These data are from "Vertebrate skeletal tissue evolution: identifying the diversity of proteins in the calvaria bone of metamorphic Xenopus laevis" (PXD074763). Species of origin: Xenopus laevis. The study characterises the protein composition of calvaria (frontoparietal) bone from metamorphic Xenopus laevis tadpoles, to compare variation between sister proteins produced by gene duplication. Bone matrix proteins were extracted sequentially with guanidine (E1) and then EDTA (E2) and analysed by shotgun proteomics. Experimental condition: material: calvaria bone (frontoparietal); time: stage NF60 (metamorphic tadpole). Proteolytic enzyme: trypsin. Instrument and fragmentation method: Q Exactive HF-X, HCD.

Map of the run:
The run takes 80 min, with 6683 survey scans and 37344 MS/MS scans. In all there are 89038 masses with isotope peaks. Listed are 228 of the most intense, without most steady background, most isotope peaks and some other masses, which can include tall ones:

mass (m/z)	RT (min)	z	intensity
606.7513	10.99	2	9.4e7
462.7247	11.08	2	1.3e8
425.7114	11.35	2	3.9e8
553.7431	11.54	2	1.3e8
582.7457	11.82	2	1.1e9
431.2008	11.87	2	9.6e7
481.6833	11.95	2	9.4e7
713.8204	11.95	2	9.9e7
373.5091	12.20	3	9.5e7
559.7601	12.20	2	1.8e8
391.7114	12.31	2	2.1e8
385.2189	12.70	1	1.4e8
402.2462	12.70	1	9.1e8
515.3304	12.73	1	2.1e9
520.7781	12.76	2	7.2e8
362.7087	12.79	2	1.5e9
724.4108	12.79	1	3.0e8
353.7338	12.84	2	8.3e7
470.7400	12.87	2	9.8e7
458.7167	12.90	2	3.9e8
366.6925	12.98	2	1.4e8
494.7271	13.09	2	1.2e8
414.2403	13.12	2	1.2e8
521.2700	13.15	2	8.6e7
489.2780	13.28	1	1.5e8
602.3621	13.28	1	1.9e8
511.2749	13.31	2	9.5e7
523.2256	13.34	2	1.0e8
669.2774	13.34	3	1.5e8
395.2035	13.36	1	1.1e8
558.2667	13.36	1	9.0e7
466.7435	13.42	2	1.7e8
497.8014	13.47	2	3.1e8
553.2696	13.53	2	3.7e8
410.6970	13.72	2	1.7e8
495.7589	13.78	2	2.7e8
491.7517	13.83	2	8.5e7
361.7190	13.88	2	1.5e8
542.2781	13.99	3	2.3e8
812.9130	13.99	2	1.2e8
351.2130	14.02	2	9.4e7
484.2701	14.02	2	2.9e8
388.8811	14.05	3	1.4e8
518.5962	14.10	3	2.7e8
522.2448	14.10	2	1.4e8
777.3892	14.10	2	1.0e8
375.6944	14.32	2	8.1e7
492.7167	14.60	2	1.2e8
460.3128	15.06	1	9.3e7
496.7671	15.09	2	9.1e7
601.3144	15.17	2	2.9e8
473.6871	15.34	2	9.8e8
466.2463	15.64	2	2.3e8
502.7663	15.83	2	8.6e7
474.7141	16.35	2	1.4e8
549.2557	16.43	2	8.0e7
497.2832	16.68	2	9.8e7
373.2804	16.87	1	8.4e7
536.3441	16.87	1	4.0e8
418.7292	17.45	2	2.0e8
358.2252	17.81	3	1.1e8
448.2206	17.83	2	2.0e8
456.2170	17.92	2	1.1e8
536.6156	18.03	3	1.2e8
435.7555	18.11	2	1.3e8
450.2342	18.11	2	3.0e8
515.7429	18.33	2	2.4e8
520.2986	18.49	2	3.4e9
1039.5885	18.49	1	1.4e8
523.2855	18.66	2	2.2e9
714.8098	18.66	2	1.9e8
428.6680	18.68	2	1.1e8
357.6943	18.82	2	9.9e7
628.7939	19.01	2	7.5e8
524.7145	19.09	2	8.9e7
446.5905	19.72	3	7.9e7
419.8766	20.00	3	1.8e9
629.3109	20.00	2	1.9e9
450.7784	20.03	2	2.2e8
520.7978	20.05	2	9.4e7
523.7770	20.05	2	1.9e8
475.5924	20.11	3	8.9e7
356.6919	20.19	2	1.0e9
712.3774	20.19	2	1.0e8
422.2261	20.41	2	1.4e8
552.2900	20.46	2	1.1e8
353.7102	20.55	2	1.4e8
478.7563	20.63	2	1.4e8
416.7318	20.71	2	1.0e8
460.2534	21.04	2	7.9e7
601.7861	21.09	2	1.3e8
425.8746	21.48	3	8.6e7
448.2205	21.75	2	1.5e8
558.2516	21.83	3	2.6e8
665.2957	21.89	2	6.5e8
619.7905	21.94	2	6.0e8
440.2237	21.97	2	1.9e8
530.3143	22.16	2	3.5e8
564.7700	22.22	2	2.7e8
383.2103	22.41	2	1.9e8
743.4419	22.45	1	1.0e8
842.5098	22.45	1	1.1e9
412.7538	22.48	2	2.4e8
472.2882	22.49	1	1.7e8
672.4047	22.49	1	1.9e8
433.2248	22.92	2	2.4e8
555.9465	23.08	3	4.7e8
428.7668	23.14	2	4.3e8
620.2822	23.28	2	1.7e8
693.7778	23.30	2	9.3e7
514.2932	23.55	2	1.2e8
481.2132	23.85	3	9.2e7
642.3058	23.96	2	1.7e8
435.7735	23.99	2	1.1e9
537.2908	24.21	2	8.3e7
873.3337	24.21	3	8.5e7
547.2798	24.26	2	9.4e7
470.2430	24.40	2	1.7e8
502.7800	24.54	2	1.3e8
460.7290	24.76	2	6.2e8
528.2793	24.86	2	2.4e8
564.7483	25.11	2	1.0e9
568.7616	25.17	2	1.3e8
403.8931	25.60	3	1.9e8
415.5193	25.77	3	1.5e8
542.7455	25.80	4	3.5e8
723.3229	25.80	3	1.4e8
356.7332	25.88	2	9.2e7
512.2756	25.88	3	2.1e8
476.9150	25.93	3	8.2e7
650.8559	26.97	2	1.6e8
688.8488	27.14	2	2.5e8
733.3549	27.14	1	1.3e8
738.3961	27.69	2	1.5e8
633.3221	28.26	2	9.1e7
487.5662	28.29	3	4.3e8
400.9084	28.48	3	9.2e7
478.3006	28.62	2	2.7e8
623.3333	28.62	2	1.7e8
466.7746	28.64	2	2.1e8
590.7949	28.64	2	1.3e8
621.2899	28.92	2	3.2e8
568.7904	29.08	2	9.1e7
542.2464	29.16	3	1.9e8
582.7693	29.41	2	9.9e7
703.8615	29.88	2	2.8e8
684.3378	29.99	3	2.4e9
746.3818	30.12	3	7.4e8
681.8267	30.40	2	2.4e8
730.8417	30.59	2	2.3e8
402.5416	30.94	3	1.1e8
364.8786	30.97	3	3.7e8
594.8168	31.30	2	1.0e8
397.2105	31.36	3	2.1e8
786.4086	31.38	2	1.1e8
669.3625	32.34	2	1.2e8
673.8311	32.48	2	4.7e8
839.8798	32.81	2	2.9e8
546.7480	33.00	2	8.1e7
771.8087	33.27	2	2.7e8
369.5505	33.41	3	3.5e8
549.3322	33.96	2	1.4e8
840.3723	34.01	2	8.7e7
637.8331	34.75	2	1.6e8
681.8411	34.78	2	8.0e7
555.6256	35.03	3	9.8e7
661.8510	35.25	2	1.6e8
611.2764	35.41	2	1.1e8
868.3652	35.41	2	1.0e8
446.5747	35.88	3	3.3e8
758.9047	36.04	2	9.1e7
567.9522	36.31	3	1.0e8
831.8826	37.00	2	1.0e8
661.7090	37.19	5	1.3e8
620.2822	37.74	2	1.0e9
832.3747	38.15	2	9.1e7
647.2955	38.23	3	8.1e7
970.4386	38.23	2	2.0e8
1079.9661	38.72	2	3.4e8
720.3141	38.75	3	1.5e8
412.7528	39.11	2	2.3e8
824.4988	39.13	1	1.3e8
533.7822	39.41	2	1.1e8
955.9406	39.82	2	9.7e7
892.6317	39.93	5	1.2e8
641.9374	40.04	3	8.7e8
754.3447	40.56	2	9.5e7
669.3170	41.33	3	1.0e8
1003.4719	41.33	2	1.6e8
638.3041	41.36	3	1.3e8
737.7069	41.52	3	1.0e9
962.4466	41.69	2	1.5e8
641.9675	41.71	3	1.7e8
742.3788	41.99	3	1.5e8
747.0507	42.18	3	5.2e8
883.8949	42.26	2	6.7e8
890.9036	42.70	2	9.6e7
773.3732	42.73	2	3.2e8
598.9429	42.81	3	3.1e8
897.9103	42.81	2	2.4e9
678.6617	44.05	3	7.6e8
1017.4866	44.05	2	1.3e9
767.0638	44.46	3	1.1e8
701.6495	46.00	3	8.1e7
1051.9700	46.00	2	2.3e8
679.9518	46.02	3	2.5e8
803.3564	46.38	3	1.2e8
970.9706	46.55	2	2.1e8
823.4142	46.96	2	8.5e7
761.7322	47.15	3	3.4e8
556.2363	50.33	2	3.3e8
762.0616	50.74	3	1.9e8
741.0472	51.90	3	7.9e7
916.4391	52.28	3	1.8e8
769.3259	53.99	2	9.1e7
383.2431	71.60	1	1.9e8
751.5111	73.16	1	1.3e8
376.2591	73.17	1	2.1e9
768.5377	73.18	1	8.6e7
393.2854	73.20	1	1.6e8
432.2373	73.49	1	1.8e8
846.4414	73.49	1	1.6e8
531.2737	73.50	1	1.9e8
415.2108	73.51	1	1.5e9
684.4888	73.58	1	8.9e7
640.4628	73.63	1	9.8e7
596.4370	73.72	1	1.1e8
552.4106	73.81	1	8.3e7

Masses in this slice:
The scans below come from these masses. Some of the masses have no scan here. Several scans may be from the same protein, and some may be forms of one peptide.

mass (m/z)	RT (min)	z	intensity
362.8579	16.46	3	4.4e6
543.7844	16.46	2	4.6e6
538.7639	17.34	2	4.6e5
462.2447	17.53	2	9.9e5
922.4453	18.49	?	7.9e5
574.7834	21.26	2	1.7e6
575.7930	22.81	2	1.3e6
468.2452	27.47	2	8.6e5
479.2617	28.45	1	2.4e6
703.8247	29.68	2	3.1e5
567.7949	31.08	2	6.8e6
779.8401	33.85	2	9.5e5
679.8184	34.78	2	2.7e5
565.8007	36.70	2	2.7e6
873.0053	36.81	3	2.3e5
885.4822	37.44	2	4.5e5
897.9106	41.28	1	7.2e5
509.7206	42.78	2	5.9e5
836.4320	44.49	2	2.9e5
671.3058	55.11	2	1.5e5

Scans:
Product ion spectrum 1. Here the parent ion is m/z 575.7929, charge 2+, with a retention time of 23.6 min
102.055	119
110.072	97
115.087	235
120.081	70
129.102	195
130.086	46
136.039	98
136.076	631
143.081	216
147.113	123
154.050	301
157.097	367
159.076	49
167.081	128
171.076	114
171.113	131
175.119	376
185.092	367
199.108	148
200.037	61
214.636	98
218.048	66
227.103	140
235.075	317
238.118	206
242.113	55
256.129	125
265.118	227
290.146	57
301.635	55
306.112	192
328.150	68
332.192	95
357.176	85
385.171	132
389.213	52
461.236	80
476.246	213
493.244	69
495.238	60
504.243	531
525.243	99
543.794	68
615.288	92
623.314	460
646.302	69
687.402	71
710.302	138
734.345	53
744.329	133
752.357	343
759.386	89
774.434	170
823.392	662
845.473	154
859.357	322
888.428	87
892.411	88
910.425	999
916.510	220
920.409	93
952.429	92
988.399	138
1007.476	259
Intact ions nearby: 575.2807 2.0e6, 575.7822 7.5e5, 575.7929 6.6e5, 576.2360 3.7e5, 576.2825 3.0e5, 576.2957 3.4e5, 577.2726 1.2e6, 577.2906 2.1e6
Ion assignments: 147.113 y1+, 332.192 y3+, 461.236 y4+, 687.402 y6+, 774.434 y7+, 845.473 y8+, 916.510 y9+, 235.075 b2+, 306.112 b3+, 129.102 y1-H2O+, 130.086 y1-NH3+, 171.076 b2-CH4SO+, 242.113 b3-CH4SO+, 543.794 prec-CH4SO++, 102.055 E immonium
Ranked matches:
  SM(ox)AASILENAK - highly likely
Protein: Resistin-like beta (retn.1.S, A0A310UEM8)

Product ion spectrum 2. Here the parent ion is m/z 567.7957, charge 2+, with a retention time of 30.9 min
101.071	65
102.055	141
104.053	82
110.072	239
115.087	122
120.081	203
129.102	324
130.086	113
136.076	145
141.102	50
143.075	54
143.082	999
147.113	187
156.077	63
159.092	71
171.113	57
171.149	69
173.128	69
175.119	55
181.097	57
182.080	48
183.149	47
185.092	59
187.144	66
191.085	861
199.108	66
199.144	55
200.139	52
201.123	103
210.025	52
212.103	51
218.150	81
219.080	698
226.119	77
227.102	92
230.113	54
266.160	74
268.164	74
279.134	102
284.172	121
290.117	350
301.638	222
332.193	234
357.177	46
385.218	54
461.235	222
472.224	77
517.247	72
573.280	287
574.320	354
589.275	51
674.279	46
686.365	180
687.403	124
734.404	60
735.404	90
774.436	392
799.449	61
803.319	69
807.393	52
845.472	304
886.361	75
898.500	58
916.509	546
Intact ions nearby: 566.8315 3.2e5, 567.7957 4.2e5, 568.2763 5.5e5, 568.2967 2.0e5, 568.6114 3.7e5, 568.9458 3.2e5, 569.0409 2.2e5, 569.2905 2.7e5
Compared with scan 1, this peptide measures about 15.99 Da lighter. Recurring here: scan 1's y1+, y3+, y4+, y6+, y7+, y8+ and y9+. Moved by the same mass: scan 1's b2+ to 219.080, b3+ to 290.117.
Ion assignments: 147.113 y1+, 218.150 y2+, 332.193 y3+, 461.235 y4+, 574.320 y5+, 687.403 y6+, 774.436 y7+, 845.472 y8+, 916.509 y9+, 219.080 b2+, 290.117 b3+, 129.102 y1-H2O+, 130.086 y1-NH3+, 200.139 y2-H2O+, 201.123 y2-NH3+, 898.500 y9-H2O+, 191.085 a2+, 115.087 internal AA-CO, 143.082 internal AA, 212.103 internal AAS-H2O, 230.113 internal AAS, 357.177 internal LEN, 102.055 E immonium, 104.053 M immonium
Ranked matches:
  SMAASILENAK - almost certain
Protein: Resistin-like beta (retn.1.S, A0A310UEM8)

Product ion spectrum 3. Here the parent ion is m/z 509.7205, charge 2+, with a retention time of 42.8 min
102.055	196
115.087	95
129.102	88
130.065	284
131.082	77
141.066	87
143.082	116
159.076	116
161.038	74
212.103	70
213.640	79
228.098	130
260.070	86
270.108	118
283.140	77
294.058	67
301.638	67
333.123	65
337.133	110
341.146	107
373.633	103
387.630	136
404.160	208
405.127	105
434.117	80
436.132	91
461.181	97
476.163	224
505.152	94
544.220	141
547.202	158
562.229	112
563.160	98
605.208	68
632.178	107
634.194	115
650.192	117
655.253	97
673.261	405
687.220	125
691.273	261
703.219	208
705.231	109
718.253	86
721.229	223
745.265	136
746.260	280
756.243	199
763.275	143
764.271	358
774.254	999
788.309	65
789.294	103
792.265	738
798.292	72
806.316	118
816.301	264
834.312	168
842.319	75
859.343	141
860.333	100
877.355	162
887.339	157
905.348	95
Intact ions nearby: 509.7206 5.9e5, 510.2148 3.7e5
Ion assignments: no ion series assigned
Ranked matches: no peptide assigned

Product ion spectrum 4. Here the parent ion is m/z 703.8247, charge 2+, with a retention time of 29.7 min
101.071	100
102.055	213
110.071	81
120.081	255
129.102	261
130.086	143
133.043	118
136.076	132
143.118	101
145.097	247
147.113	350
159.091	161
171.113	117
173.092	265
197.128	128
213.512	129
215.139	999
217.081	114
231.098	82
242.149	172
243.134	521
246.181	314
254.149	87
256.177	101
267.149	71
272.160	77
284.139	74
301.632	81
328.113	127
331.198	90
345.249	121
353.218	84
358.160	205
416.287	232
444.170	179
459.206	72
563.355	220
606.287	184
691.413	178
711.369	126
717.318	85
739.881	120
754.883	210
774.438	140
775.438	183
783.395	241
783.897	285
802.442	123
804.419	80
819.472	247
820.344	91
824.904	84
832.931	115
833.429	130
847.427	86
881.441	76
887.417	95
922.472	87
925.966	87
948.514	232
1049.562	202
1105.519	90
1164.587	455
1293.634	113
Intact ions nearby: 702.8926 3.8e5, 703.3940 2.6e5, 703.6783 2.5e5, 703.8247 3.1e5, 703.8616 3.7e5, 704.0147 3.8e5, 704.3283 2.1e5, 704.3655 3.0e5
Ion assignments: 147.113 y1+, 606.287 y5+, 847.427 y7+, 1105.519 y9+, 173.092 b2+, 129.102 y1-H2O+, 130.086 y1-NH3+, 717.318 y6-NH3+, 145.097 a2+, 101.071 Q immonium, 102.055 E immonium, 159.091 W immonium
Ranked matches:
  TAEEELQGTWDK - highly likely
Protein: Complement factor H isoform X1 (cfh.L, A0A1L8GNE2)
Likely interfering peptide: LEDTEQQFAVVK, charge 2, m/z 703.86; its peaks: 243.134 b2+, 246.181 y2+, 345.249 y3+, 358.160 b3+, 416.287 y4+, 459.206 b4+, 563.355 y5+, 691.413 y6+, 819.472 y7+, 948.514 y8+, 1049.562 y9+, 1164.587 y10+, 1293.634 y11+

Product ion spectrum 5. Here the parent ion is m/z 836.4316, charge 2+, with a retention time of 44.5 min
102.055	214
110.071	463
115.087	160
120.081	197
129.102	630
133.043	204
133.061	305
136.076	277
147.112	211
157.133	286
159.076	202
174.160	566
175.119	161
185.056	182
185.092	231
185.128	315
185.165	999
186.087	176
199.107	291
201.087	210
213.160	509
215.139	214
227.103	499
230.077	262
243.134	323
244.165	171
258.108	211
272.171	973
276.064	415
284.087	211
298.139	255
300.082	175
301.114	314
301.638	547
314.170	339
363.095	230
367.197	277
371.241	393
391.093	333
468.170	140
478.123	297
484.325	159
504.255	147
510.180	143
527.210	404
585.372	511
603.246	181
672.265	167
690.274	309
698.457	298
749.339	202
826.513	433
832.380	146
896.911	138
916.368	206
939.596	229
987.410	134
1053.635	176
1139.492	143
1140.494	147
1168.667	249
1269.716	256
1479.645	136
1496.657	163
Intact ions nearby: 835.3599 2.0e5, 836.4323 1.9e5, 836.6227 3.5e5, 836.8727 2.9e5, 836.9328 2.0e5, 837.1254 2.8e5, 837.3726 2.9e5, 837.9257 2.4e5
Ion assignments: 175.119 y1+, 272.171 y2+, 371.241 y3+, 484.325 y4+, 585.372 y5+, 698.457 y6+, 826.513 y7+, 939.596 y8+, 1053.635 y9+, 1168.667 y10+, 1269.716 y11+, 284.087 b3-H2O+, 102.055 a1+
Ranked matches:
  EDGTTDNLQLTLVPR - almost certain
Protein: Dystroglycan 1 (dag1.L, Q6GNK8)

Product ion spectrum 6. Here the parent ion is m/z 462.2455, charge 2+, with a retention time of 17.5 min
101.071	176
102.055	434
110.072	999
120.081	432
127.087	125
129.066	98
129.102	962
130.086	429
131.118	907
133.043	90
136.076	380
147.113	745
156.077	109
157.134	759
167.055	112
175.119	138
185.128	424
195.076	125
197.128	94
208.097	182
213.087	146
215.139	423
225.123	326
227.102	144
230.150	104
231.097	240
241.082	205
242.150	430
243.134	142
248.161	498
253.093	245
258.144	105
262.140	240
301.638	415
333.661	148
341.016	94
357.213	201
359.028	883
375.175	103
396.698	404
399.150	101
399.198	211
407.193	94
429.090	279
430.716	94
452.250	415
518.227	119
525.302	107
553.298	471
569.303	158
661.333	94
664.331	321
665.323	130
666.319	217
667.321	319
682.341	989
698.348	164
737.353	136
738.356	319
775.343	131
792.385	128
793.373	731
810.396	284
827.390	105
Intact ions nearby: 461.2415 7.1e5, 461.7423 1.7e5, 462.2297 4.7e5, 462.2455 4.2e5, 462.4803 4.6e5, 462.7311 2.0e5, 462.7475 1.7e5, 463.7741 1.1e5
Ion assignments: 147.113 y1+, 248.161 y2+, 452.250 y4+, 553.298 y5+, 682.341 y6+, 810.396 y7+, 242.150 b2+, 129.102 y1-H2O+, 130.086 y1-NH3+, 230.150 y2-H2O+, 664.331 y6-H2O+, 792.385 y7-H2O+, 793.373 y7-NH3+, 396.698 y7-H2O++, 225.123 b2-NH3+, 407.193 internal TGFT, 101.071 Q immonium, 102.055 E immonium, 120.081 F immonium
Ranked matches:
  LQETGFTK - almost certain
Protein: Translationally-controlled tumor protein homolog (tpt1, Q7ZYF2)

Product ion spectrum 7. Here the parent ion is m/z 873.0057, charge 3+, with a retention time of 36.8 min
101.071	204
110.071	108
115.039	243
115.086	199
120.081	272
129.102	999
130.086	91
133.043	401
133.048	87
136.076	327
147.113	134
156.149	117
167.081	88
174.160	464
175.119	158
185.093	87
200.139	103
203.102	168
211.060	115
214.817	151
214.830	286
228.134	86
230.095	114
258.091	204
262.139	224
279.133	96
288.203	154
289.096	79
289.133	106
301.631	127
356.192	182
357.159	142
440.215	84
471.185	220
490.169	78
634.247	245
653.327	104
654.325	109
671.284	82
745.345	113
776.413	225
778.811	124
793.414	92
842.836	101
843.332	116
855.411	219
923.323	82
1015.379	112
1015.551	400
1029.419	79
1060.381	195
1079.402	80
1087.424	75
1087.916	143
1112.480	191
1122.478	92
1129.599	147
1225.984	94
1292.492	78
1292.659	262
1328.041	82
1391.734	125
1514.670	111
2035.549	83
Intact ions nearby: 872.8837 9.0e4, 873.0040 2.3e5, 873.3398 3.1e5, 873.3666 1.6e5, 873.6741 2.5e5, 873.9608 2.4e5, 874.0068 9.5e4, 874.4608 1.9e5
Ion assignments: no ion series assigned
Ranked matches: unidentified
Some peaks fit a peptide that may have been co-isolated: NIQVYNPTTNTLNVR, charge 2, m/z 873.96; its peaks: 175.119 y1+, 228.134 b2+, 356.192 b3+, 1015.551 y9+, 1129.599 y10+, 1292.659 y11+, 1391.734 y12+

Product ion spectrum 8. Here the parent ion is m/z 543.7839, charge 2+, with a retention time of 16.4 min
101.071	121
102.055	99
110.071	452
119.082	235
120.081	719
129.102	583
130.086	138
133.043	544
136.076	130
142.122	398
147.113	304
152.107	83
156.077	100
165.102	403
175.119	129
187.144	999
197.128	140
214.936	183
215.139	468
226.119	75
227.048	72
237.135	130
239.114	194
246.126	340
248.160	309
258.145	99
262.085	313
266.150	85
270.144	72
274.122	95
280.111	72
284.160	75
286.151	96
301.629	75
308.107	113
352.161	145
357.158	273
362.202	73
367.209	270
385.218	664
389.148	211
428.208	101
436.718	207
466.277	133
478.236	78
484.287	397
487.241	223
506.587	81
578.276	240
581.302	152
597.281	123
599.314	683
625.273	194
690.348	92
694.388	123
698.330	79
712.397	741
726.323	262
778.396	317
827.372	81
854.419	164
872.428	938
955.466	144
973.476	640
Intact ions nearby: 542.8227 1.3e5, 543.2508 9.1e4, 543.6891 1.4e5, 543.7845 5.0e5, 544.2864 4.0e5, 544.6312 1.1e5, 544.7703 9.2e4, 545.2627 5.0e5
Ion assignments: 147.113 y1+, 248.160 y2+, 385.218 y3+, 484.287 y4+, 599.314 y5+, 712.397 y6+, 872.428 y7+, 436.718 y7++, 973.476 y8+, 487.241 y8++, 215.139 b2+, 129.102 y1-H2O+, 130.086 y1-NH3+, 367.209 y3-H2O+, 466.277 y4-H2O+, 581.302 y5-H2O+, 694.388 y6-H2O+, 854.419 y7-H2O+, 428.208 y7-NH3++, 955.466 y8-H2O+, 478.236 y8-H2O++, 197.128 b2-H2O+, 357.158 b3-H2O+, 187.144 a2+, 237.135 internal VH, 239.114 internal HT, 246.126 internal C(cam)I-CO, 262.085 internal TC(cam), 274.122 internal C(cam)I, 352.161 internal DVH, 389.148 internal C(cam)ID, 110.071 H immonium, 133.043 C(cam) immonium
Ranked matches:
  ITC(cam)IDVHTK - almost certain
Protein: Resistin-like beta (retn.1.S, A0A310UEM8)

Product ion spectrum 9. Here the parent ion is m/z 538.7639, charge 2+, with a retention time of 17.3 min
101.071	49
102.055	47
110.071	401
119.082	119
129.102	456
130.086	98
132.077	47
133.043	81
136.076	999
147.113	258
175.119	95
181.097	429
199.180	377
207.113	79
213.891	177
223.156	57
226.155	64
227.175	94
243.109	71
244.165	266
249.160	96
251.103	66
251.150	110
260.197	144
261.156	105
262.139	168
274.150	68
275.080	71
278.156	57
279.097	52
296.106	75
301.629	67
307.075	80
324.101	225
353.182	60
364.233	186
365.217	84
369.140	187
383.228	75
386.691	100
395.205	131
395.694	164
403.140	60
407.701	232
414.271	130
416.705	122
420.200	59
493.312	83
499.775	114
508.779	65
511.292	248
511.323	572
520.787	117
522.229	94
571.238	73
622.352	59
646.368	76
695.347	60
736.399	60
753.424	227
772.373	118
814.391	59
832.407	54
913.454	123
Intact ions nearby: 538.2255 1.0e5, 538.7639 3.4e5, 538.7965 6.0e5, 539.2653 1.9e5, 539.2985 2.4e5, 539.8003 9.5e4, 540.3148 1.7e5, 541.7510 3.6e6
Ion assignments: 147.113 y1+, 260.197 y2+, 414.271 y4+, 511.323 y5+, 753.424 y7+, 913.454 y8+, 324.101 b2+, 129.102 y1-H2O+, 130.086 y1-NH3+, 622.352 y6-NH3+, 736.399 y7-NH3+, 296.106 a2+, 365.217 internal PPGI, 403.140 internal C(cam)NQ, 101.071 Q immonium, 133.043 C(cam) immonium, 136.076 Y immonium
Ranked matches:
  YC(cam)NQPPGIK - almost certain
Protein: Complement factor H isoform X1 (cfh.L, A0A1L8GNE2)

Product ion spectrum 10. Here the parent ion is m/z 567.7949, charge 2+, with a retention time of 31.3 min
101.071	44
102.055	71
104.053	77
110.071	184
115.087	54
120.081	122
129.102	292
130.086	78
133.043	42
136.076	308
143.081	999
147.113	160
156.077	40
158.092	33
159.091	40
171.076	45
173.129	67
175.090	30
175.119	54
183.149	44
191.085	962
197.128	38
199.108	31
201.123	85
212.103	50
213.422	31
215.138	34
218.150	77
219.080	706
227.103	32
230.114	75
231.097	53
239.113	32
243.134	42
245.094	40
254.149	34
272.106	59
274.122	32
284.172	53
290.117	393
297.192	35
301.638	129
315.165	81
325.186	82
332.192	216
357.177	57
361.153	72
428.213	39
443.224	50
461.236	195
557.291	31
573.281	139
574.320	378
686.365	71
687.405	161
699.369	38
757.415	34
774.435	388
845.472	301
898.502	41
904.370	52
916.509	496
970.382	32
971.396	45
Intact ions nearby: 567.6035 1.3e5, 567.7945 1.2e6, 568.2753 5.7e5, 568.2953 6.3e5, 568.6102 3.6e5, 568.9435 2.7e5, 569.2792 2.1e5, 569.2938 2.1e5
Same precursor as scan 2 and at about the same time. The peaks in common include scan 2's y2+, y3+, y4+, y5+, y6+, y7+, y8+ and y9+.
Ion assignments: 147.113 y1+, 218.150 y2+, 332.192 y3+, 461.236 y4+, 574.320 y5+, 687.405 y6+, 774.435 y7+, 845.472 y8+, 916.509 y9+, 219.080 b2+, 290.117 b3+, 361.153 b4+, 129.102 y1-H2O+, 130.086 y1-NH3+, 201.123 y2-NH3+, 315.165 y3-NH3+, 443.224 y4-H2O+, 557.291 y5-NH3+, 757.415 y7-NH3+, 898.502 y9-H2O+, 272.106 b3-H2O+, 191.085 a2+, 115.087 internal AA-CO, 143.081 internal AA, 212.103 internal AAS-H2O, 215.138 internal LE-CO, 230.114 internal AAS, 243.134 internal LE, 274.122 internal MAA, 357.177 internal LEN, 428.213 internal LENA, 102.055 E immonium, 104.053 M immonium
Ranked matches:
  SMAASILENAK - almost certain
Protein: Resistin-like beta (retn.1.S, A0A310UEM8)

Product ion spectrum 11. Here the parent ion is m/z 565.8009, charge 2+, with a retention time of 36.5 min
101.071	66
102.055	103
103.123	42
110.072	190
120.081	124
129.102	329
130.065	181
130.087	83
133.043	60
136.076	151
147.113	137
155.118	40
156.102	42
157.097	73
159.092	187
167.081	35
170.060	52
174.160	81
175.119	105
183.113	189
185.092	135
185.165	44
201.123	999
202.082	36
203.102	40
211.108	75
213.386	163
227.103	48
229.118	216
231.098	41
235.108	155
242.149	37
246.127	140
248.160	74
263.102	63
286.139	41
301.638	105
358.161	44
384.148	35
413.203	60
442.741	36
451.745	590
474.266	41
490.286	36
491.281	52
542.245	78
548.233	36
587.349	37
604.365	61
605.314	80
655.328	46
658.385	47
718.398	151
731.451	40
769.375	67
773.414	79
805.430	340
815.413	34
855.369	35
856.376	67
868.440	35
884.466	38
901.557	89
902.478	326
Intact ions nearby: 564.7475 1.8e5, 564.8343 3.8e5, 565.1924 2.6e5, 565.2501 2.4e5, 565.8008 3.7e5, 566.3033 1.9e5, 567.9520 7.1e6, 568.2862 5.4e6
Ion assignments: 147.113 y1+, 248.160 y2+, 490.286 y4+, 605.314 y5+, 718.398 y6+, 805.430 y7+, 902.478 y8+, 451.745 y8++, 229.118 b2+, 413.203 b4+, 129.102 y1-H2O+, 130.087 y1-NH3+, 884.466 y8-H2O+, 442.741 y8-H2O++, 211.108 b2-H2O+, 102.055 a1+, 201.123 a2+, 157.097 internal PS-CO, 167.081 internal PS-H2O, 185.092 internal PS, 358.161 internal LDE, 542.245 internal PSLDE, 655.328 internal PSLDEL
Ranked matches:
  EVPSLDELTK - almost certain
Protein: Lens specific (O73676)

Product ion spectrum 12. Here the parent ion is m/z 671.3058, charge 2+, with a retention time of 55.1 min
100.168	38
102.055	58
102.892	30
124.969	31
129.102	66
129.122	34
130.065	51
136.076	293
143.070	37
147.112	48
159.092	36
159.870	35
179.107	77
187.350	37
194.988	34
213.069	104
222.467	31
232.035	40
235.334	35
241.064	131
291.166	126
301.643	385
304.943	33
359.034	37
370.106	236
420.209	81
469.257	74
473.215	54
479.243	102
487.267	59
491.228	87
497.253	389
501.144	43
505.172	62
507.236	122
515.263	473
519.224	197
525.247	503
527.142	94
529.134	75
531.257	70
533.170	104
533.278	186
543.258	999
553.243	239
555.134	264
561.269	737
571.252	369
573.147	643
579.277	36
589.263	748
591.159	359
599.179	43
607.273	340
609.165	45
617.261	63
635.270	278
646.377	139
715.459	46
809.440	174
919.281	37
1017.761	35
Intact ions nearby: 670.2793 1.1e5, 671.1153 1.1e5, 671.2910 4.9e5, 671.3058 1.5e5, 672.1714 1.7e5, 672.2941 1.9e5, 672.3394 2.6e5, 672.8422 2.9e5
Ion assignments: 147.112 y1+, 291.166 y3+, 420.209 y4+, 646.377 y6+, 809.440 y7+, 241.064 b2+, 370.106 b3+, 533.170 b4+, 129.102 y1-H2O+, 213.069 a2+, 505.172 a4+, 102.055 E immonium, 136.076 Y immonium
Ranked matches:
  C(pyrocam)PEYYILEGSK - about even
Protein: Complement factor H isoform X1 (cfh.L, A0A1L8GNE2), if the peptide is right

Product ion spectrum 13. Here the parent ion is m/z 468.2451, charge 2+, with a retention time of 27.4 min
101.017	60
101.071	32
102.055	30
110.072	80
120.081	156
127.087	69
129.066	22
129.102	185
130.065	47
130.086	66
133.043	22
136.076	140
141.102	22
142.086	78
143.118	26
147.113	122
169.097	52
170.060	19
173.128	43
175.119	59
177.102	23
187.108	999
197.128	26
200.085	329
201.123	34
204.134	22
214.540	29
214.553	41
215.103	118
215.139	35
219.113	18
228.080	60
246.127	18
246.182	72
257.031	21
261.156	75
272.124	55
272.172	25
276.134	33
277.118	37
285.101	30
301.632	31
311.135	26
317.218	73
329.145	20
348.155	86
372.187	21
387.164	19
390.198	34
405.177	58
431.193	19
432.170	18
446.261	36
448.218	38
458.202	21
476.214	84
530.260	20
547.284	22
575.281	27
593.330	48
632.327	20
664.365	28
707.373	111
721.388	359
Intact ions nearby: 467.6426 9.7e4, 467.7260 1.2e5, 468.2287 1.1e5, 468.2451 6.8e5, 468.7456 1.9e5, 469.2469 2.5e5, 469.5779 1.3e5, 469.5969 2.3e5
Ion assignments: 147.113 y1+, 246.182 y2+, 317.218 y3+, 446.261 y4+, 593.330 y5+, 664.365 y6+, 721.388 y7+, 215.103 b2+, 272.124 b3+, 129.102 y1-H2O+, 130.086 y1-NH3+, 187.108 a2+, 101.071 internal GA-CO, 129.066 internal GA, 219.113 internal AF, 276.134 internal GAF, 277.118 internal FE, 348.155 internal AFE, 405.177 internal GAFE, 102.055 E immonium, 120.081 F immonium
Ranked matches:
  DVGAFEAVK - almost certain
Protein: Malate dehydrogenase, cytoplasmic (mdh1, Q6PAB3)

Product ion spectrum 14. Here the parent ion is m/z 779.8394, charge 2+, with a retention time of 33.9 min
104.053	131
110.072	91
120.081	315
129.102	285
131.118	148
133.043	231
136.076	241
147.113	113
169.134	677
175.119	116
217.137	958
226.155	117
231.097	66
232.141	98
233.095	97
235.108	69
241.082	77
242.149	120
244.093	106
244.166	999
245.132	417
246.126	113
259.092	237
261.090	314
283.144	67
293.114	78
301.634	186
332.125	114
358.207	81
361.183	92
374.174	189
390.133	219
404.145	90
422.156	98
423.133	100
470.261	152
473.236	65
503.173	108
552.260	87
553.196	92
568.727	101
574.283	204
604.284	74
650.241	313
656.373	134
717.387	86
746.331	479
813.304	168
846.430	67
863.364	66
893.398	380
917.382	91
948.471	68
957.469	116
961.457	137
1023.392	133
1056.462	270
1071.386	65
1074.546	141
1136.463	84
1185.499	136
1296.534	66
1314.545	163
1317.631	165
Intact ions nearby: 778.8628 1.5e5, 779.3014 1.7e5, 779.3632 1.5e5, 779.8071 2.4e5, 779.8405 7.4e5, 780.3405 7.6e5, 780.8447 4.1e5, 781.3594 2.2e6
Ion assignments: no ion series assigned
Ranked matches: unidentified

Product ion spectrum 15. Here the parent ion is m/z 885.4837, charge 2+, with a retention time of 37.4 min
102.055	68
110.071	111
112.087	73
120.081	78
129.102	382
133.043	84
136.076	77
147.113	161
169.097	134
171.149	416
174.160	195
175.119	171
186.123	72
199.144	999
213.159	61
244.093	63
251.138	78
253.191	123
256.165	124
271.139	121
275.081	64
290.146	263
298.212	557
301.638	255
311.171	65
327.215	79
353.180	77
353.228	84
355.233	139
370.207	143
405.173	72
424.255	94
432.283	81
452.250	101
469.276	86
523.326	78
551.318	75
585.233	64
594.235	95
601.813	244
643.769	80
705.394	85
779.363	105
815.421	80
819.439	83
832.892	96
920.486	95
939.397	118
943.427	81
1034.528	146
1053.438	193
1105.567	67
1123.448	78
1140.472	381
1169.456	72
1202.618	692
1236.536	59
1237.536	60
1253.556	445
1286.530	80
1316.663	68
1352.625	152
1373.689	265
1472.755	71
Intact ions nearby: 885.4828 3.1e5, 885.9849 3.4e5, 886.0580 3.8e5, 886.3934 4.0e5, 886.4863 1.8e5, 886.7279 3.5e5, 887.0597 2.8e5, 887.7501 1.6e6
Ion assignments: 147.113 y1+, 432.283 y4+, 705.394 y6+, 819.439 y7+, 920.486 y8+, 1034.528 y9+, 1105.567 y10+, 1202.618 y11+, 601.813 y11++, 1316.663 y12+, 1373.689 y13+, 1472.755 y14+, 199.144 b2+, 298.212 b3+, 129.102 y1-H2O+, 551.318 b6-NH3+, 171.149 a2+, 169.097 internal PA, 256.165 internal VVG, 271.139 internal VGN, 275.081 internal NC(cam), 355.233 internal VVVG, 370.207 internal VVGN, 133.043 C(cam) immonium
Ranked matches:
  VVVVGNPANTNC(cam)LTALK - almost certain
Protein: a variant or close relative of Malate dehydrogenase, cytoplasmic (mdh1, Q6PAB3)

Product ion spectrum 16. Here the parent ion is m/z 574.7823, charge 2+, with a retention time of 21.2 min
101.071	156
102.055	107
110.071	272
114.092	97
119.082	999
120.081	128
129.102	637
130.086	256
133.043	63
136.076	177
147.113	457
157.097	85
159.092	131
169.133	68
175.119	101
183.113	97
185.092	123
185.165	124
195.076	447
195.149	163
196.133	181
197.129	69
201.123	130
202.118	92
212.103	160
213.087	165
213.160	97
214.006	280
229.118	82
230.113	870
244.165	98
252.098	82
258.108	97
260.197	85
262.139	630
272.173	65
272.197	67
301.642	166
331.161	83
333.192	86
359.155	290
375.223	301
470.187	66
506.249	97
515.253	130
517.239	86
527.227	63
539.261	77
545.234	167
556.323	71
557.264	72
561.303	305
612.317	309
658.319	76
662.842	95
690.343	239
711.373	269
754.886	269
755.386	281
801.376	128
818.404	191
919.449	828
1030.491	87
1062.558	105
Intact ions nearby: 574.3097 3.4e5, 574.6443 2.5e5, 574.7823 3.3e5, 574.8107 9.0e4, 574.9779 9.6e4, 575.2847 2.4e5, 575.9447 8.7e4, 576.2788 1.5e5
Ion assignments: 147.113 y1+, 262.139 y2+, 375.223 y3+, 561.303 y4+, 690.343 y5+, 818.404 y6+, 919.449 y7+, 230.113 b2+, 331.161 b3+, 129.102 y1-H2O+, 130.086 y1-NH3+, 801.376 y6-NH3+, 1030.491 y8-NH3+, 515.253 y8-H2O++, 212.103 b2-H2O+, 213.087 b2-NH3+, 202.118 a2+, 359.155 internal TQE, 545.234 internal TQEW, 101.071 Q immonium, 102.055 E immonium, 159.092 W immonium
Ranked matches:
  TQTQEWIDK - almost certain
Protein: Lens specific (O73676)

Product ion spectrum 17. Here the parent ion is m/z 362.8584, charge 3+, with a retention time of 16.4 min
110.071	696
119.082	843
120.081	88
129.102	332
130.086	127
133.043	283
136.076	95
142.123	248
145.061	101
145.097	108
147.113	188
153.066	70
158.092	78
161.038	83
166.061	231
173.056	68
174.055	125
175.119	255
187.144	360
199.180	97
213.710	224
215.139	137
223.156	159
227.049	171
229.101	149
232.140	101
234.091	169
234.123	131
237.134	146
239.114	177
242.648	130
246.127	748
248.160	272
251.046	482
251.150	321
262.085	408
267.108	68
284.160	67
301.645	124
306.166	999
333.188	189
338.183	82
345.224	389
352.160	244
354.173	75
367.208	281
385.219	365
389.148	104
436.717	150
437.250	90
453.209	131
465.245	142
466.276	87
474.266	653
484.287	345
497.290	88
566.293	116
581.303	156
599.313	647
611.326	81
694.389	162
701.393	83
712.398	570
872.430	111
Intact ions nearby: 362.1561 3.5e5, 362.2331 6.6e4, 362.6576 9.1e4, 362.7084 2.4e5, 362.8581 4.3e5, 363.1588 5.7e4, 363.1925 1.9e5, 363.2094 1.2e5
Same neutral mass as scan 8, at another charge and at about the same time. Recurring here: scan 8's y1+, y2+, y3+, y4+, y5+, y6+, y7+ and y7++.
Ion assignments: 147.113 y1+, 248.160 y2+, 385.219 y3+, 484.287 y4+, 242.648 y4++, 599.313 y5+, 712.398 y6+, 872.430 y7+, 436.717 y7++, 215.139 b2+, 129.102 y1-H2O+, 130.086 y1-NH3+, 367.208 y3-H2O+, 466.276 y4-H2O+, 581.303 y5-H2O+, 694.389 y6-H2O+, 187.144 a2+, 338.183 internal VHT, 352.160 internal DVH, 389.148 internal C(cam)ID, 453.209 internal DVHT, 465.245 internal IDVH, 110.071 H immonium, 133.043 C(cam) immonium
Ranked matches:
  ITC(cam)IDVHTK - almost certain
Protein: Resistin-like beta (retn.1.S, A0A310UEM8)

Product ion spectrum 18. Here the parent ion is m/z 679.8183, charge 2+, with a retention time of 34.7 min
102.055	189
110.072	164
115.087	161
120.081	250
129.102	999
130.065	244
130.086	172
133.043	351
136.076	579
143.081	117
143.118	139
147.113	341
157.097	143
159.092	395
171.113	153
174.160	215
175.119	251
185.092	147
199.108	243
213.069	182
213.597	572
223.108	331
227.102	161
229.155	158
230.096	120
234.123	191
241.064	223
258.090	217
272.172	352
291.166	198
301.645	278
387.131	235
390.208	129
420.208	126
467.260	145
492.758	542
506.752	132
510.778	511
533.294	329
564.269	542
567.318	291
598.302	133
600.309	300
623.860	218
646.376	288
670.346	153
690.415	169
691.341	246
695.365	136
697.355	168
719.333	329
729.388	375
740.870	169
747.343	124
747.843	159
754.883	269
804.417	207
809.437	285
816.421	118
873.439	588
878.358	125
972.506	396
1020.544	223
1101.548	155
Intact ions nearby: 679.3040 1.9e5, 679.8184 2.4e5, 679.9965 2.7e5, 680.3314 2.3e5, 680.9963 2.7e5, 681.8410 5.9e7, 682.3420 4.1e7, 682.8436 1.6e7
Ion assignments: 147.113 y1+, 291.166 y3+, 420.208 y4+, 533.294 y5+, 646.376 y6+, 809.437 y7+, 972.506 y8+, 1101.548 y9+, 258.090 b2+, 387.131 b3+, 129.102 y1-H2O+, 130.086 y1-NH3+, 133.043 a1+, 230.096 a2+, 102.055 E immonium, 136.076 Y immonium
Ranked matches:
  C(cam)PEYYILEGSK - almost certain
Protein: Complement factor H isoform X1 (cfh.L, A0A1L8GNE2)

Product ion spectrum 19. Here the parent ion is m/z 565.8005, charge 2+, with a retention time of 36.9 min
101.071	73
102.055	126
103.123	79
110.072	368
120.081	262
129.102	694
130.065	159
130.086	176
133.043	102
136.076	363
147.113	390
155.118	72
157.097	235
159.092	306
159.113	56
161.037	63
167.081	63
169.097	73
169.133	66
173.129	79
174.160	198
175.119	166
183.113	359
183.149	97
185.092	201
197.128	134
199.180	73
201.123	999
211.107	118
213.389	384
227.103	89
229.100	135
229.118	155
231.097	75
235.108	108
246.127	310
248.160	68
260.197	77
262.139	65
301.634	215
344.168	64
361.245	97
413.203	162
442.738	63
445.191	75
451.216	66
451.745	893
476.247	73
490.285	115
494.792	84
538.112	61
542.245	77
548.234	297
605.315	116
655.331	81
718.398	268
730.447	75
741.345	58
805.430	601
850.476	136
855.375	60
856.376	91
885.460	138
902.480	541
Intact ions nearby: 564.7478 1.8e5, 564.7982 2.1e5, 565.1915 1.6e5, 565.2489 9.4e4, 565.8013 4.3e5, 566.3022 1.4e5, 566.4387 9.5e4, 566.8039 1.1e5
The same precursor as scan 11 and at about the same time. Recurring here: scan 11's y1+, y2+, y4+, y5+, y6+, y7+, y8+ and y8++.
Ion assignments: 147.113 y1+, 248.160 y2+, 361.245 y3+, 490.285 y4+, 605.315 y5+, 718.398 y6+, 805.430 y7+, 902.480 y8+, 451.745 y8++, 229.118 b2+, 413.203 b4+, 129.102 y1-H2O+, 130.086 y1-NH3+, 885.460 y8-NH3+, 442.738 y8-H2O++, 211.107 b2-H2O+, 102.055 a1+, 201.123 a2+, 157.097 internal PS-CO, 167.081 internal PS-H2O, 169.133 internal VP-CO, 185.092 internal PS, 197.128 internal VP, 445.191 internal SLDE, 542.245 internal PSLDE, 655.331 internal PSLDEL
Ranked matches:
  EVPSLDELTK - almost certain
Protein: Lens specific (O73676)

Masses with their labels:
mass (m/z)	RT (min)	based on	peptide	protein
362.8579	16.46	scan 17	ITC(cam)IDVHTK	retn.1.S
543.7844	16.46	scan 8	ITC(cam)IDVHTK	retn.1.S
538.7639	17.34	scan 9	YC(cam)NQPPGIK	cfh.L
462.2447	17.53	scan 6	LQETGFTK	tpt1
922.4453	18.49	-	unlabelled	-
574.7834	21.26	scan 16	TQTQEWIDK	Lens specific (O73676)
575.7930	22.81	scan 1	SM(ox)AASILENAK	retn.1.S
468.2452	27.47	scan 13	DVGAFEAVK	mdh1
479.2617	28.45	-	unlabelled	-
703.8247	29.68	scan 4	TAEEELQGTWDK	cfh.L
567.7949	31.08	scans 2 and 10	SMAASILENAK	retn.1.S
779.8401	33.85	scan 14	unlabelled	-
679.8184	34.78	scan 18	C(cam)PEYYILEGSK	cfh.L
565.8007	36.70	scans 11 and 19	EVPSLDELTK	Lens specific (O73676)
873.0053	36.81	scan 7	unlabelled	-
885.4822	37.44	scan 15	VVVVGNPANTNC(cam)LTALK	a variant or close relative of mdh1
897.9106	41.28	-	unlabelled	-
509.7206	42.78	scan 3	unlabelled	-
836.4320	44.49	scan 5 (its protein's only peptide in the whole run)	EDGTTDNLQLTLVPR	dag1.L (rests on one peptide)
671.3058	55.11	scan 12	C(pyrocam)PEYYILEGSK (only a guess)	cfh.L, if the peptide is right

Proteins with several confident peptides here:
- Scans 1, 2, 8, 10 and 17: 2 peptides of Resistin-like beta (retn.1.S, A0A310UEM8). These scans cover residues 38-57 of its 110 residues.
- Scans 4, 9 and 18: 3 peptides of Complement factor H isoform X1 (cfh.L, A0A1L8GNE2). These scans cover residues 29-40, 637-645 and 845-855 of its 1324 residues. Scan 12 may belong here too.
- Scans 11, 16 and 19: 2 peptides of Lens specific (O73676). These scans cover residues 24-33 and 44-52 of its 92 residues.
- Scans 13 and 15: 2 peptides of Malate dehydrogenase, cytoplasmic (mdh1, Q6PAB3) or of its close relatives.